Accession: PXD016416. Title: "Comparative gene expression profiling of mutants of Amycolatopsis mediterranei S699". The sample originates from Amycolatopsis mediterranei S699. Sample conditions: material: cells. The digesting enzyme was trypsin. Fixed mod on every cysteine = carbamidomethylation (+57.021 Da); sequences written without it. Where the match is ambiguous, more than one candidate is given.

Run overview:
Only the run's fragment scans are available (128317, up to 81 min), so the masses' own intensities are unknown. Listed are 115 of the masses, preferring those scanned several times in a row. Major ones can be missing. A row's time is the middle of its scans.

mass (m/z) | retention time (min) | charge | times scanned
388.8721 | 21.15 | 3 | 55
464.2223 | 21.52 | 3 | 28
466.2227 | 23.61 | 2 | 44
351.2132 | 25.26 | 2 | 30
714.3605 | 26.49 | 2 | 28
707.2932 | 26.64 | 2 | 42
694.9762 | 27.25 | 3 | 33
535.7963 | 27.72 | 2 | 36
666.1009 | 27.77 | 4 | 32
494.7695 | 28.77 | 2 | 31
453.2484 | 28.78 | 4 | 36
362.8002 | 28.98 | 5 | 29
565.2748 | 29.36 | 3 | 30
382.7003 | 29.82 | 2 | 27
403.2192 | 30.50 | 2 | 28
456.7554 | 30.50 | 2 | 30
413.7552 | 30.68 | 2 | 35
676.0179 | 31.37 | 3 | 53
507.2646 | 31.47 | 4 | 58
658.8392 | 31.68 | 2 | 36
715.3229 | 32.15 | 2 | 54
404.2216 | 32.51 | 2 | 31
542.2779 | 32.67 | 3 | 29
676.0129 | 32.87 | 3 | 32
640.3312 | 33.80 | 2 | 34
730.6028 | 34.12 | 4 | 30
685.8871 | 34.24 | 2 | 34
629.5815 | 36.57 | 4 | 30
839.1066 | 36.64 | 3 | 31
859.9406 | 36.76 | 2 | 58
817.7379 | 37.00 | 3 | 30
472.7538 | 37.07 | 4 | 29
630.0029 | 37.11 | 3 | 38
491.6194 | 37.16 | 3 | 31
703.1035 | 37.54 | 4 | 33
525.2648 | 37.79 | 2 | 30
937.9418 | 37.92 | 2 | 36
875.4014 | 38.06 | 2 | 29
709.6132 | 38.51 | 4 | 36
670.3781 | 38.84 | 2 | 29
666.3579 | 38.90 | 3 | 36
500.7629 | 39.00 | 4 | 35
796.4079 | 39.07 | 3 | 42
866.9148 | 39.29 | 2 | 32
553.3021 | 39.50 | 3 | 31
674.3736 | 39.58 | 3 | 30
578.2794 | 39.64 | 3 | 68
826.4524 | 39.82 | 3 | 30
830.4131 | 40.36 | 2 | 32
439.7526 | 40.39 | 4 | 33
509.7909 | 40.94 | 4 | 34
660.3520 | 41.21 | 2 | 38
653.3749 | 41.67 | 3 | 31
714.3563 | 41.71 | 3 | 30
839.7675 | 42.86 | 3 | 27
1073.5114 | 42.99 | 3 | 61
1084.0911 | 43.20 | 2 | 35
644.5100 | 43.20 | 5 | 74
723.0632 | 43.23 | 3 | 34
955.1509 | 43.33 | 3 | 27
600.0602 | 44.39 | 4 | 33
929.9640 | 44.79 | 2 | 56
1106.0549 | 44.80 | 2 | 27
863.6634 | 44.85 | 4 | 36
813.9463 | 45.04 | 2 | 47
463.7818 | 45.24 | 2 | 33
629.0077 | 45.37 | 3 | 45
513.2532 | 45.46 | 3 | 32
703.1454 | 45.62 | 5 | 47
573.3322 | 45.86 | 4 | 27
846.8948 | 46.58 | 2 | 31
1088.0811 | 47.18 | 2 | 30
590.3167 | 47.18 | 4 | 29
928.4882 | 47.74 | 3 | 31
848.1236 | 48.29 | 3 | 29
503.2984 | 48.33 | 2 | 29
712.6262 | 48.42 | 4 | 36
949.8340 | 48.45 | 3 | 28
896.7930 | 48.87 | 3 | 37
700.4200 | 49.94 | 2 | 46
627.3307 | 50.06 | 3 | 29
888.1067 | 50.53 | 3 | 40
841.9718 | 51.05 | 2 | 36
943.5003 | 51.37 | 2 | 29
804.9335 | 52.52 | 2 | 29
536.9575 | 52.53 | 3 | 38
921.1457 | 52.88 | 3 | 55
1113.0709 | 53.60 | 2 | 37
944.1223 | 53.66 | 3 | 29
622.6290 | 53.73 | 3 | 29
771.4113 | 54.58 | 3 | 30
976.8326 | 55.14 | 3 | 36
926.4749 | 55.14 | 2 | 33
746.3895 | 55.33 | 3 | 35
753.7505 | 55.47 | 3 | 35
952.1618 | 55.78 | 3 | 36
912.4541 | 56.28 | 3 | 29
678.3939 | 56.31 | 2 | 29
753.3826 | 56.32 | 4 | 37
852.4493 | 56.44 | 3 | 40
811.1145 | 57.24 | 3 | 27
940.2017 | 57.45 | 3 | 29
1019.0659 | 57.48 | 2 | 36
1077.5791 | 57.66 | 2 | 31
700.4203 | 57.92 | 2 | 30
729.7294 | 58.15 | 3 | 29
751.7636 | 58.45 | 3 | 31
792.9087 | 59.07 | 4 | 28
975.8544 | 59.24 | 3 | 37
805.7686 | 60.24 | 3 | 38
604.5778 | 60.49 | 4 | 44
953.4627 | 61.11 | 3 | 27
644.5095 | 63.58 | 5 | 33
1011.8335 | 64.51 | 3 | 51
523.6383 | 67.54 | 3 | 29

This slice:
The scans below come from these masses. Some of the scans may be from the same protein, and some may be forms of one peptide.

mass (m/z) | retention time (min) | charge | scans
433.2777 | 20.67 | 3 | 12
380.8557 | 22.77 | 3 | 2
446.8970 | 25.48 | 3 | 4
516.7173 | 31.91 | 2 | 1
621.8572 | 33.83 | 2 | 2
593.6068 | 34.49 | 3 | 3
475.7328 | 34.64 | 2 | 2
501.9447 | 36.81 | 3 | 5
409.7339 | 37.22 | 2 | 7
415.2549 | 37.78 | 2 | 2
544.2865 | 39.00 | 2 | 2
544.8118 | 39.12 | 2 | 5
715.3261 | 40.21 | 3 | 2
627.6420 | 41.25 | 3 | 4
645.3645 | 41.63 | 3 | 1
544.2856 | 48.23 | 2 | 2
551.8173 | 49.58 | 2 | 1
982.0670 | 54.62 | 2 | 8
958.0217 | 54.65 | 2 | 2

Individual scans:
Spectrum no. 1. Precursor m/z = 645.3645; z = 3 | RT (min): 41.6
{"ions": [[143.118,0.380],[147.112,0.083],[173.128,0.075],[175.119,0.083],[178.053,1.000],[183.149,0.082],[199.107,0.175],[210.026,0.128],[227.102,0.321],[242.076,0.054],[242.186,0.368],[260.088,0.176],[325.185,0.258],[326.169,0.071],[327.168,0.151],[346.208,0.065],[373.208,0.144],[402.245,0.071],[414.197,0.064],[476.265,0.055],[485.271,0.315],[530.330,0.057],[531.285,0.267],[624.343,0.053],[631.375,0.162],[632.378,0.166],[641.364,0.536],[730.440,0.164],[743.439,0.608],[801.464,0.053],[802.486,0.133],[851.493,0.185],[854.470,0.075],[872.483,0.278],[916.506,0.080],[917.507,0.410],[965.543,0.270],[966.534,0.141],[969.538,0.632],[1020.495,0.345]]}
Leading candidate: KVVGAGEPLNPEVIEQVR
Confidence in the match: 90%
Labelled peaks:
175.119	y(1)
402.245	y(3)
531.285	y(4)
743.439	y(6)
872.483	y(7)
969.538	y(8)
485.271	y(8)++
641.364	b(7)
851.493	b(9)
965.543	b(10)
854.470	y(7)-H2O
476.265	y(8)-H2O++
624.343	b(7)-NH3
325.185	internal PLN
326.169	internal PEV
Further peaks fit a co-eluting peptide: GDSLDAVTALAQK/2 at m/z 644.84, with y(1) 147.112, b(3) 260.088, y(3) 346.208, y(5) 530.330, y(6) 631.375, y(7) 730.440, y(9) 916.506

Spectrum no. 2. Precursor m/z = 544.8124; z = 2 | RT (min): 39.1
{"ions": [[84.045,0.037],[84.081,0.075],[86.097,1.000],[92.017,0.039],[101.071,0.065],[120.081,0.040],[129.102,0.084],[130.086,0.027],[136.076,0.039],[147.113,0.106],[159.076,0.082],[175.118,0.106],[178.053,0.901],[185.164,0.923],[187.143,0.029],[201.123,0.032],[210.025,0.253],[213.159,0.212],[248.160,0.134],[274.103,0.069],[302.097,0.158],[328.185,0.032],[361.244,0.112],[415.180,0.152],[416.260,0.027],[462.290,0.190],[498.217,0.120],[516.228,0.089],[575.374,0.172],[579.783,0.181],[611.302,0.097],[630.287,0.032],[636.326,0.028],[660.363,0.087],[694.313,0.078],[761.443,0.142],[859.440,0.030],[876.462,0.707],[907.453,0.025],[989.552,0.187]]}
Leading candidate: VLDVITLCR
Confidence in the match: 45%
Labelled peaks:
175.118	y(1)
761.443	y(6)
876.462	y(7)
989.552	y(8)
213.159	b(2)
328.185	b(3)
859.440	y(7)-NH3
185.164	a(2)
86.097	L/I immonium

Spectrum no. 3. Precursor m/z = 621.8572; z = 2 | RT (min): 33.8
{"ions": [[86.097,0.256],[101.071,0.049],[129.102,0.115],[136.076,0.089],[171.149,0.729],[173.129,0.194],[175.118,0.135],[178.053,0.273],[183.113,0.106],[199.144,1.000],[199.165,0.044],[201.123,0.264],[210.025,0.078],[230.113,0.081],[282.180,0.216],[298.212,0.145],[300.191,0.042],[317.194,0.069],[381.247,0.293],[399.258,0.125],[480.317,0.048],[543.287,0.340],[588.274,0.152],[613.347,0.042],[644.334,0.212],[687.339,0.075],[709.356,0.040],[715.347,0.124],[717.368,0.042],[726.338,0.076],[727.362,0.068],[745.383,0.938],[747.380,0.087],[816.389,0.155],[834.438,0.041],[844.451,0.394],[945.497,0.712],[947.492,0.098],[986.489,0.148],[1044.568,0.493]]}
Leading candidate: VVVTVTTPEAAR
Confidence in the match: 99%
Labelled peaks:
175.118	y(1)
317.194	y(3)
543.287	y(5)
644.334	y(6)
745.383	y(7)
844.451	y(8)
945.497	y(9)
1044.568	y(10)
199.144	b(2)
298.212	b(3)
399.258	b(4)
381.247	b(4)-H2O
480.317	b(5)-H2O
171.149	a(2)
613.347	parent-NH3++
173.129	internal VT-CO
183.113	internal VT-H2O
201.123	internal VT
282.180	internal VVT-H2O
300.191	internal VVT

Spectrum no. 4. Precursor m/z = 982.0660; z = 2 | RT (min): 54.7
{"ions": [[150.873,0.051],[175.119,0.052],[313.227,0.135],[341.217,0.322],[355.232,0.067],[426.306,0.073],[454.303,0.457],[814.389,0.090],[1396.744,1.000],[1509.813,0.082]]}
Leading candidate: LGAVIIPASTLLGPADLADR
Confidence in the match: 90%
Labelled peaks:
175.119	y(1)
814.389	y(8)
1396.744	y(14)
1509.813	y(15)
341.217	b(4)
454.303	b(5)
426.306	a(5)

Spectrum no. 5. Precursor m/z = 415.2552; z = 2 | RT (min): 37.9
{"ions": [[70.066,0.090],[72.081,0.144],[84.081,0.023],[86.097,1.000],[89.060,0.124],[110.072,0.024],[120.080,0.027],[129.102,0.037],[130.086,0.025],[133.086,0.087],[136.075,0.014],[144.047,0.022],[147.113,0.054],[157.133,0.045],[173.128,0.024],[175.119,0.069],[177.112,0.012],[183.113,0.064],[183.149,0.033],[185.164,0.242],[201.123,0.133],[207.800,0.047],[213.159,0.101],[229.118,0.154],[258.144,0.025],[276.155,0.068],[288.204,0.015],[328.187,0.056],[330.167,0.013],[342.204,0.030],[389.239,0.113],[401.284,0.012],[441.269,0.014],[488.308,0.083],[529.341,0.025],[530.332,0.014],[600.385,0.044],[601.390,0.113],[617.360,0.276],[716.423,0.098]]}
Leading candidate: LDIVLEK
Confidence in the match: 99%
Labelled peaks:
147.113	y(1)
276.155	y(2)
389.239	y(3)
488.308	y(4)
601.390	y(5)
716.423	y(6)
229.118	b(2)
342.204	b(3)
441.269	b(4)
129.102	y(1)-H2O
130.086	y(1)-NH3
258.144	y(2)-H2O
201.123	a(2)
185.164	internal IV-CO
213.159	internal IV
328.187	internal DIV
72.081	V immonium
84.081	K-NH3 immonium
86.097	L/I immonium

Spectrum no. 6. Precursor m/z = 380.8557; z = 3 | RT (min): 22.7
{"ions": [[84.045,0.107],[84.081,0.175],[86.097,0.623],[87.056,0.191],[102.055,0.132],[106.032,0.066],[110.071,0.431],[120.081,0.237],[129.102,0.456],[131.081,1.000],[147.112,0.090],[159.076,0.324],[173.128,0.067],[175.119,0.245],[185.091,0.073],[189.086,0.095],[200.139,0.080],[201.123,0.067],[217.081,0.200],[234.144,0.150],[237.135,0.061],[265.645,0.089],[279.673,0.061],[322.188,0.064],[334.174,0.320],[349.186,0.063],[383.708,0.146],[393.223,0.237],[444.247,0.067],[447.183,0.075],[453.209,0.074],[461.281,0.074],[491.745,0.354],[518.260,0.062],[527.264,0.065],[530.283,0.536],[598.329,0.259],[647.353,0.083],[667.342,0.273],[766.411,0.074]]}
Leading candidate: SASEVHHAFR
Confidence in the match: 99%
Labelled peaks:
175.119	y(1)
322.188	y(2)
393.223	y(3)
530.283	y(4)
265.645	y(4)++
667.342	y(5)
334.174	y(5)++
766.411	y(6)
383.708	y(6)++
491.745	y(8)++
527.264	y(9)++
159.076	b(2)
518.260	y(9)-H2O++
131.081	a(2)
189.086	internal SE-CO
217.081	internal SE
237.135	internal VH
453.209	internal SEVH
84.045	E-H2O immonium
102.055	E immonium
110.071	H immonium
120.081	F immonium

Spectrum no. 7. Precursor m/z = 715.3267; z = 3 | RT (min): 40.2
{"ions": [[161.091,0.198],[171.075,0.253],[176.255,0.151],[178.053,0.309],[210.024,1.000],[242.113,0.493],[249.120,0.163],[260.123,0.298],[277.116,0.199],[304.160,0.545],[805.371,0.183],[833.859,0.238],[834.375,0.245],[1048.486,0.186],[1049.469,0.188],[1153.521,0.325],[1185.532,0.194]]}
Leading candidate: TSAAFGGGFYHTGDVASVDER
Confidence in the match: 90%
Labelled peaks:
304.160	y(2)
1048.486	y(10)
1185.532	y(11)
805.371	y(15)++
260.123	b(3)
171.075	b(2)-H2O
242.113	b(3)-H2O
161.091	a(2)

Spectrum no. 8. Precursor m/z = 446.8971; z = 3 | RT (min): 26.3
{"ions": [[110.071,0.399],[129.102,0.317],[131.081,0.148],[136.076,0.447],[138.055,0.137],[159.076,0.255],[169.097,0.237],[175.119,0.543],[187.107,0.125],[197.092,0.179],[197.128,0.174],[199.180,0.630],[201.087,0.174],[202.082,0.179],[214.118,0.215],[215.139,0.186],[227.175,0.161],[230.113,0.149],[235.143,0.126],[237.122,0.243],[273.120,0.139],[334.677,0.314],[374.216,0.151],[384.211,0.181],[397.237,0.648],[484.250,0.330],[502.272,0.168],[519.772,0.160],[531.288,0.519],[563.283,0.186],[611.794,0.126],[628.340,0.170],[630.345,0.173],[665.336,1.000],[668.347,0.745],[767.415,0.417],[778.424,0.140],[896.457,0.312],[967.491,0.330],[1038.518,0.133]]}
Leading candidate: VNSAAEVHNIER
Confidence in the match: 99%
Labelled peaks:
175.119	y(1)
531.288	y(4)
668.347	y(5)
334.677	y(5)++
767.415	y(6)
384.211	y(6)++
896.457	y(7)
967.491	y(8)
484.250	y(8)++
519.772	y(9)++
563.283	y(10)++
214.118	b(2)
611.794	y(11)-NH3++
197.092	b(2)-NH3
131.081	internal SA-CO
159.076	internal SA
201.087	internal AE
202.082	internal NS
230.113	internal SAA
273.120	internal NSA
110.071	H immonium
Further peaks fit a co-eluting peptide: IIYQAQR/2 at m/z 446.26, with b(2) 227.175, y(3) 374.216, y(4) 502.272, y(5) 665.336, y(6) 778.424

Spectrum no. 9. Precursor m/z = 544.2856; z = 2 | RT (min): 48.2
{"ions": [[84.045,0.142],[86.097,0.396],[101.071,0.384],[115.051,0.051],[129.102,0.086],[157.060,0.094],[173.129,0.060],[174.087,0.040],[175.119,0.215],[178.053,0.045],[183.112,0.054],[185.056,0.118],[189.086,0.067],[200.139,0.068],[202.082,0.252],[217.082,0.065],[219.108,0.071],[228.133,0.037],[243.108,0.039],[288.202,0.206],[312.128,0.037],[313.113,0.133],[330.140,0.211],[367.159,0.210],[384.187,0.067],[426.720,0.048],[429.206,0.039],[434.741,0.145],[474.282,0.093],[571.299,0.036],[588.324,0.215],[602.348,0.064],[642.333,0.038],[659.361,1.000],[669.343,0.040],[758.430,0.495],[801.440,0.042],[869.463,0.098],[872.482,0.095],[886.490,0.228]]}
Leading candidate: SNQVANWLR
Confidence in the match: 99%
Labelled peaks:
175.119	y(1)
288.202	y(2)
474.282	y(3)
588.324	y(4)
659.361	y(5)
758.430	y(6)
886.490	y(7)
202.082	b(2)
330.140	b(3)
429.206	b(4)
571.299	y(4)-NH3
642.333	y(5)-NH3
869.463	y(7)-NH3
185.056	b(2)-NH3
312.128	b(3)-H2O
313.113	b(3)-NH3
174.087	a(2)
200.139	internal QV-CO
228.133	internal QV
243.108	internal NQ
84.045	Q-NH3 immonium
86.097	L/I immonium
101.071	Q immonium

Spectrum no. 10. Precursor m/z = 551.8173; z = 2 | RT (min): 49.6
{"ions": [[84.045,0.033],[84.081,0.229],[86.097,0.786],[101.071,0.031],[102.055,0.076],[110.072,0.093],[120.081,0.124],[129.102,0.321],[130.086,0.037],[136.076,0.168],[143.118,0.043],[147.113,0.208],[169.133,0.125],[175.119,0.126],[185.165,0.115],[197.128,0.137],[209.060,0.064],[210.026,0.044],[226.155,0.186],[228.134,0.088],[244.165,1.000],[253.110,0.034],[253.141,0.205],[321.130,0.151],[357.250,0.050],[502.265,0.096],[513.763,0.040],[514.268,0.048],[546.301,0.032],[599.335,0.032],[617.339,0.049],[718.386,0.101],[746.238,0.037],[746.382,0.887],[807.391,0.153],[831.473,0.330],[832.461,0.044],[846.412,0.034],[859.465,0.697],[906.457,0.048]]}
Leading candidate: RLEFAELPK
Confidence in the match: 99%
Labelled peaks:
147.113	y(1)
244.165	y(2)
357.250	y(3)
546.301	b(4)
617.339	b(5)
746.382	b(6)
859.465	b(7)
129.102	y(1)-H2O
130.086	y(1)-NH3
226.155	y(2)-H2O
599.335	b(5)-H2O
718.386	a(6)
831.473	a(7)
84.045	E-H2O immonium
84.081	K-NH3 immonium
86.097	L/I immonium
102.055	E immonium
120.081	F immonium

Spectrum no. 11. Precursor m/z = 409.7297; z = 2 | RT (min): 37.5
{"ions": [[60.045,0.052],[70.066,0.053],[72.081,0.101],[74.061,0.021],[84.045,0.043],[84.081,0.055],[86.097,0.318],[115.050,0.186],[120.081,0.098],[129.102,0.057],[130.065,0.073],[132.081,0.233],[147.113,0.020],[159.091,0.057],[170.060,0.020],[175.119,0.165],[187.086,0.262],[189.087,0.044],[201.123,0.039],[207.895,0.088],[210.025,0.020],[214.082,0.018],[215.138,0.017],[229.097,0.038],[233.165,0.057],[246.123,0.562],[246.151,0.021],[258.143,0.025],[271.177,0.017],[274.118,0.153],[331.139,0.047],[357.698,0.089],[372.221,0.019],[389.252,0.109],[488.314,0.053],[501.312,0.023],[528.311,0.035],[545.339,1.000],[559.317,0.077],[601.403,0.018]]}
Leading candidate: SWGVTIR
Confidence in the match: 90%
Labelled peaks:
175.119	y(1)
389.252	y(3)
488.314	y(4)
545.339	y(5)
274.118	b(2)
331.139	b(3)
271.177	y(2)-NH3
372.221	y(3)-NH3
528.311	y(5)-NH3
357.698	y(6)-NH3++
60.045	a(1)
246.123	a(2)
201.123	internal VT
215.138	internal TI
258.143	internal GVT
72.081	V immonium
74.061	T immonium
86.097	L/I immonium
159.091	W immonium

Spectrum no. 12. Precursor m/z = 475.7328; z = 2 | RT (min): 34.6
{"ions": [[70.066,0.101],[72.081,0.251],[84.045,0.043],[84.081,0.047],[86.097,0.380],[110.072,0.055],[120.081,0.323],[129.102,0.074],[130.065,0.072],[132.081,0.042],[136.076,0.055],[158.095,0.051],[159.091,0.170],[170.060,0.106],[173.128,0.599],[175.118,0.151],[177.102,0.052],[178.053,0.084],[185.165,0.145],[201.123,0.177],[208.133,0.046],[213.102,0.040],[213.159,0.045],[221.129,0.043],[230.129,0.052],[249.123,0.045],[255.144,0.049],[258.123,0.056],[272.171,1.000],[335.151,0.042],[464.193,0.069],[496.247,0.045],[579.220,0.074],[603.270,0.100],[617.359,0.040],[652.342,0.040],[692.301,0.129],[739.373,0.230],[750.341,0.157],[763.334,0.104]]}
Leading candidate: SLFTDDPR
Confidence in the match: 99%
Labelled peaks:
175.118	y(1)
272.171	y(2)
603.270	y(5)
750.341	y(6)
201.123	b(2)
255.144	y(2)-NH3
173.128	a(2)
221.129	internal FT-CO
249.123	internal FT
70.066	P immonium
86.097	L/I immonium
120.081	F immonium

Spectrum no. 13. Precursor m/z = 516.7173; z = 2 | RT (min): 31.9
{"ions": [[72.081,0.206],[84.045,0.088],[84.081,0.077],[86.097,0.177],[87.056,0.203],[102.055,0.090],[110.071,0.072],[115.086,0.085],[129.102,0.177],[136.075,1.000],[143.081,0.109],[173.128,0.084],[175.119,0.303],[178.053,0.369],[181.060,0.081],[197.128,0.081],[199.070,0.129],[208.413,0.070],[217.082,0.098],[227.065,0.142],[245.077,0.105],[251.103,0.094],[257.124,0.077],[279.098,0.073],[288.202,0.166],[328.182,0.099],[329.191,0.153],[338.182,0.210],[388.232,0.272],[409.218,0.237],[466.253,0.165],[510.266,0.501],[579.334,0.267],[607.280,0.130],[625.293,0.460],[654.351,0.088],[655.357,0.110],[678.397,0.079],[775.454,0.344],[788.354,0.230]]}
Leading candidate: EDYDTAYR
Confidence in the match: 99%
Labelled peaks:
175.119	y(1)
338.182	y(2)
409.218	y(3)
510.266	y(4)
625.293	y(5)
788.354	y(6)
245.077	b(2)
607.280	y(5)-H2O
227.065	b(2)-H2O
102.055	a(1)
217.082	a(2)
251.103	internal DY-CO
279.098	internal DY
84.045	E-H2O immonium
136.075	Y immonium
Further peaks fit a co-eluting peptide: AANPVIHPGR/2 at m/z 516.29, with b(2) 143.081, b(3) 257.124, y(3) 329.191, y(4) 466.253, y(5) 579.334, y(7) 775.454

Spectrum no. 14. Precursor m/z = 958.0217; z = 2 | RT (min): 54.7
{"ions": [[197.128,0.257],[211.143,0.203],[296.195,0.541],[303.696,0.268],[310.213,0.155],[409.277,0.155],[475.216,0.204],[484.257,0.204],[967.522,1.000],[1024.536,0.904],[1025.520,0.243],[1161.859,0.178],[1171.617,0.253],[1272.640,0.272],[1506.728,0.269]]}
Leading candidate: IPVVSFTFGPPSPSDVLR
Confidence in the match: 90%
Labelled peaks:
967.522	y(9)
484.257	y(9)++
1024.536	y(10)
1171.617	y(11)
1272.640	y(12)
1506.728	y(14)
211.143	b(2)
310.213	b(3)
409.277	b(4)
197.128	internal PV
296.195	internal PVV

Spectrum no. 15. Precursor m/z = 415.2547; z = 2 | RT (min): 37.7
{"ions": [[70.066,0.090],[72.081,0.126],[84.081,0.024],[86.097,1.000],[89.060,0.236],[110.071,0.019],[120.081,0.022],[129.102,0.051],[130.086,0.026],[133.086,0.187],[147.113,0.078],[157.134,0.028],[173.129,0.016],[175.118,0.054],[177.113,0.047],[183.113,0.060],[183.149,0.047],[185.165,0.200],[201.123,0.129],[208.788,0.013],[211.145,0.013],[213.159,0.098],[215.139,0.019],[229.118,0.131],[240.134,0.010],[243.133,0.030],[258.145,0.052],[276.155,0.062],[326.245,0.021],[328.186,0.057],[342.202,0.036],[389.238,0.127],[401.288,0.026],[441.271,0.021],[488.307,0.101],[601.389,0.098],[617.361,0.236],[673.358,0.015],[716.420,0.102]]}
Same precursor as scan 5 and at about the same time. Recurring here: scan 5's b(3), b(4), y(1), y(2), y(3), y(4), y(5) and y(6).
Leading candidate: LDIVLEK
Confidence in the match: 99%
Labelled peaks:
147.113	y(1)
276.155	y(2)
389.238	y(3)
488.307	y(4)
601.389	y(5)
716.420	y(6)
229.118	b(2)
342.202	b(3)
441.271	b(4)
129.102	y(1)-H2O
130.086	y(1)-NH3
258.145	y(2)-H2O
201.123	a(2)
185.165	internal IV-CO
213.159	internal IV
215.139	internal LE-CO
243.133	internal LE
326.245	internal IVL
328.186	internal DIV
72.081	V immonium
84.081	K-NH3 immonium
86.097	L/I immonium

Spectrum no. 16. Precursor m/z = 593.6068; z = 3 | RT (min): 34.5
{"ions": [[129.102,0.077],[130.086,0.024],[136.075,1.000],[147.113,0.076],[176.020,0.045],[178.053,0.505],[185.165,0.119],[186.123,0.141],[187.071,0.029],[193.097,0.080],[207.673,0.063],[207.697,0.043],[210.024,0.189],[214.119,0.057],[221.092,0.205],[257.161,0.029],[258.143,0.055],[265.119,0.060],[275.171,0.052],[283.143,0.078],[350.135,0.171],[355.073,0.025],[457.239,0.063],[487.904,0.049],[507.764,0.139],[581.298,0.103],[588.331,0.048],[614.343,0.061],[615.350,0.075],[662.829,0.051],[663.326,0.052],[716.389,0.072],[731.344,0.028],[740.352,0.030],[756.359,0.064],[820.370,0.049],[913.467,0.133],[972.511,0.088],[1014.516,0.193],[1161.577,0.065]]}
Leading candidate: no peptide assigned

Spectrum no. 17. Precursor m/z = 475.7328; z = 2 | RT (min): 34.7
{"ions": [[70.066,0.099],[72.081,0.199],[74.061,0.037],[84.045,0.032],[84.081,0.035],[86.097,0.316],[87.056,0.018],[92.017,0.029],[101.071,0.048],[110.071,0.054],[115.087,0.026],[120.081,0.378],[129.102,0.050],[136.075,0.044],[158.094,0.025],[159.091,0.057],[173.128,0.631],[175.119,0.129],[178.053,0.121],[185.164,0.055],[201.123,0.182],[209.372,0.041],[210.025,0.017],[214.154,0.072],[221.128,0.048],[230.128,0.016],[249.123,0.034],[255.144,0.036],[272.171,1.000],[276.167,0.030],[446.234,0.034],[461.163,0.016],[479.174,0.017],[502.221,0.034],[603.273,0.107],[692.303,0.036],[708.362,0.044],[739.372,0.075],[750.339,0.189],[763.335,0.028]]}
The same precursor as scan 12 and at about the same time. Shared peaks include that scan's b(2), y(1), y(2), y(5) and y(6).
Leading candidate: SLFTDDPR
Confidence in the match: 99%
Labelled peaks:
175.119	y(1)
272.171	y(2)
502.221	y(4)
603.273	y(5)
750.339	y(6)
201.123	b(2)
158.094	y(1)-NH3
255.144	y(2)-NH3
173.128	a(2)
221.128	internal FT-CO
249.123	internal FT
479.174	internal FTDD
70.066	P immonium
74.061	T immonium
86.097	L/I immonium
120.081	F immonium

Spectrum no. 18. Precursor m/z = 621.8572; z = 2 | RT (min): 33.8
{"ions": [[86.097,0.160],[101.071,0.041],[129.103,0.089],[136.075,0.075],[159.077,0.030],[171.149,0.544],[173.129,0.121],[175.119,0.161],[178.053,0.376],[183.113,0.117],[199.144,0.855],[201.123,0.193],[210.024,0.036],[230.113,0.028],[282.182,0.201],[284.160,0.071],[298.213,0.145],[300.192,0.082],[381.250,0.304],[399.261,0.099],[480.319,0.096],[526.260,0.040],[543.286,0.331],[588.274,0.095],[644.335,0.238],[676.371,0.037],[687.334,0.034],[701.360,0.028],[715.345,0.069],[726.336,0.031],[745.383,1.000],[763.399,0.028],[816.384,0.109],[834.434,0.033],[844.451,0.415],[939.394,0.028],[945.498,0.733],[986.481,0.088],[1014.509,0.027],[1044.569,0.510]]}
The same precursor as scan 3 and at about the same time. Recurring here: scan 3's b(4), y(1), y(5), y(6), y(7), y(8), y(9) and y(10).
Leading candidate: VVVTVTTPEAAR
Confidence in the match: 99%
Labelled peaks:
175.119	y(1)
543.286	y(5)
644.335	y(6)
745.383	y(7)
844.451	y(8)
945.498	y(9)
1044.569	y(10)
199.144	b(2)
298.213	b(3)
399.261	b(4)
526.260	y(5)-NH3
381.250	b(4)-H2O
480.319	b(5)-H2O
171.149	a(2)
173.129	internal VT-CO
183.113	internal VT-H2O
201.123	internal VT
282.182	internal VVT-H2O
300.192	internal VVT

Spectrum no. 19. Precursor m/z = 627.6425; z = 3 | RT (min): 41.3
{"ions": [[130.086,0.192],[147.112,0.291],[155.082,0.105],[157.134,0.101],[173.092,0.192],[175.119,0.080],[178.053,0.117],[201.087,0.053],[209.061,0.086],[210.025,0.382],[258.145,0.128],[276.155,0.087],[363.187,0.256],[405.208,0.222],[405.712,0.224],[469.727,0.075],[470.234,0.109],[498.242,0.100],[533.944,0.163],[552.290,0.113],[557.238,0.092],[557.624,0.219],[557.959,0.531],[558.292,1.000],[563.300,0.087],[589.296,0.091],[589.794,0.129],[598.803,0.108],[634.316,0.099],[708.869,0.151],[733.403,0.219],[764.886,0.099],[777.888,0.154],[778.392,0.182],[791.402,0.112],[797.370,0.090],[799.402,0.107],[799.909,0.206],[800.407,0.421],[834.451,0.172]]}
Leading candidate: none found

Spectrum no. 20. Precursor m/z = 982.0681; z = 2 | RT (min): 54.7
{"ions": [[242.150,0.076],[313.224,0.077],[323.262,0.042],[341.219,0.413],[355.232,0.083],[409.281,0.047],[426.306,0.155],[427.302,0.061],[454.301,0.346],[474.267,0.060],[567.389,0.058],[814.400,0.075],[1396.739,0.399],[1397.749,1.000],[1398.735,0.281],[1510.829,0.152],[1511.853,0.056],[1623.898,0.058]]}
The same precursor as scan 4 and at about the same time. Recurring here: scan 4's b(4), b(5), y(8) and y(14).
Leading candidate: LGAVIIPASTLLGPADLADR
Confidence in the match: 90%
Labelled peaks:
474.267	y(4)
814.400	y(8)
1396.739	y(14)
242.150	b(3)
341.219	b(4)
454.301	b(5)
567.389	b(6)
313.224	a(4)
426.306	a(5)

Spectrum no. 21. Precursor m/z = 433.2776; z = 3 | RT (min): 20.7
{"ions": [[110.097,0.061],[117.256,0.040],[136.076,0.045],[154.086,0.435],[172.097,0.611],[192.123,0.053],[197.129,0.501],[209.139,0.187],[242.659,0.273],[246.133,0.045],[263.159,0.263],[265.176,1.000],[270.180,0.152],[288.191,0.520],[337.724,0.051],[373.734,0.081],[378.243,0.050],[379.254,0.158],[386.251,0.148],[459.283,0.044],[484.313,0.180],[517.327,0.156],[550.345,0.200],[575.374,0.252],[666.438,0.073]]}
Leading candidate: unassigned

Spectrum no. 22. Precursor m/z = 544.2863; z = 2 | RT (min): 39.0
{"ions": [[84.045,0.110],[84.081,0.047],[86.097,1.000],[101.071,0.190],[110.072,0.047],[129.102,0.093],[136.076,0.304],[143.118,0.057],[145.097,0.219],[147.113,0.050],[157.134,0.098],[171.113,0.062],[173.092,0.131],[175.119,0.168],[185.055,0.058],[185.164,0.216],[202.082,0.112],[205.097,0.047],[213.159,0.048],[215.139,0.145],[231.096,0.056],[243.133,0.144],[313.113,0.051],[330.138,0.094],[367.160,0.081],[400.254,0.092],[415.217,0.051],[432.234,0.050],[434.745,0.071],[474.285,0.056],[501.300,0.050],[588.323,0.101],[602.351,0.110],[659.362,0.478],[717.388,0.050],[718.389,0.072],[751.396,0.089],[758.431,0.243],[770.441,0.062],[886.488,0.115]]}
The same precursor as scan 9, but 9 min earlier. The peaks in common include that scan's b(2), b(3), y(1), y(3), y(4), y(5), y(6) and y(7).
Leading candidate: SNQVANWLR
Confidence in the match: 99%
Labelled peaks:
175.119	y(1)
474.285	y(3)
588.323	y(4)
659.362	y(5)
758.431	y(6)
886.488	y(7)
202.082	b(2)
330.138	b(3)
185.055	b(2)-NH3
313.113	b(3)-NH3
143.118	internal VA-CO
171.113	internal VA
84.045	Q-NH3 immonium
86.097	L/I immonium
101.071	Q immonium

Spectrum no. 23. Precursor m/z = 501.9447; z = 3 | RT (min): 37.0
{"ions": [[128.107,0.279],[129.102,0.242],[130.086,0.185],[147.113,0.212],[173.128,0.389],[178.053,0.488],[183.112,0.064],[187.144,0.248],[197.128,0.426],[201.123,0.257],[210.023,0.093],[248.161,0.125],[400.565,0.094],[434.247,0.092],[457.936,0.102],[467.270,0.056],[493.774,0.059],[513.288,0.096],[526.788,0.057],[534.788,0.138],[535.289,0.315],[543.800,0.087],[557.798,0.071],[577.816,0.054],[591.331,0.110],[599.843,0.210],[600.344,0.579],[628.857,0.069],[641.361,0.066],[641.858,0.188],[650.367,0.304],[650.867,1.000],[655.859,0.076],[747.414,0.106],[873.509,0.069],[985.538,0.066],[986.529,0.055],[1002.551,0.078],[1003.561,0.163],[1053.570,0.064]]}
Leading candidate: unidentified

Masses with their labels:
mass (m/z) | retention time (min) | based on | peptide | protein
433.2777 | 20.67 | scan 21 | unknown | -
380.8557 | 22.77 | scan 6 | SASEVHHAFR | Acetyl-CoA synthetase (A0A9R0NZN5)
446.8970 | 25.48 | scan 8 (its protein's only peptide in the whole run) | VNSAAEVHNIER | Citrate lyase beta subunit (A0A9R0NQ55) (rests on one peptide)
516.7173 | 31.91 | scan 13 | EDYDTAYR | Acetyl-CoA synthetase (A0A9R0NZN5)
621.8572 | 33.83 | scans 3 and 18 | VVVTVTTPEAAR | Propionate 3-nitronate monooxygenase (A0A9R0P311)
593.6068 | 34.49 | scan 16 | unknown | -
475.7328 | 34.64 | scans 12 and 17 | SLFTDDPR | Propionate 3-nitronate monooxygenase (A0A9R0P311)
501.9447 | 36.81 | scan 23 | unknown | -
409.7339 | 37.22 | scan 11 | SWGVTIR | Acetyl-CoA synthetase (A0A9R0NZN5)
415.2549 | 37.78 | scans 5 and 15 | LDIVLEK | Propionate 3-nitronate monooxygenase (A0A9R0P311)
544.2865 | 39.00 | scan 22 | SNQVANWLR | Acetyl-CoA synthetase (A0A9R0NZN5)
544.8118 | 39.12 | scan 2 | VLDVITLCR (only a guess) | -
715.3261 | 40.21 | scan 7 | TSAAFGGGFYHTGDVASVDER | Acetyl-CoA synthetase (A0A9R0NZN5)
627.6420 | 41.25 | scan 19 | unknown | -
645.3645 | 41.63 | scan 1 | KVVGAGEPLNPEVIEQVR | Acetyl-CoA synthetase (A0A9R0NZN5)
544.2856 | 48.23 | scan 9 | SNQVANWLR | Acetyl-CoA synthetase (A0A9R0NZN5)
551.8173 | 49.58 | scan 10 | RLEFAELPK | Acetyl-CoA synthetase (A0A9R0NZN5)
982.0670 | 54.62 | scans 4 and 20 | LGAVIIPASTLLGPADLADR | Acetyl-CoA synthetase (A0A9R0NZN5)
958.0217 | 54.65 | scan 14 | IPVVSFTFGPPSPSDVLR | Propionate 3-nitronate monooxygenase (A0A9R0P311)

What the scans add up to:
- Scans 1, 4, 6, 7, 9, 10, 11, 13, 20 and 22: 8 peptides of Acetyl-CoA synthetase (RAM_25435, A0A9R0NZN5). These scans cover residues 2-11, 22-29, 82-90, 120-139, 318-335, 337-343, 415-435 and 523-531 of its 567 residues.
- Scans 3, 5, 12, 14, 15, 17 and 18: 4 peptides of Propionate 3-nitronate monooxygenase (RAM_34235, A0A9R0P311). These scans cover residues 108-114, 116-133, 141-152 and 174-181 of its 349 residues.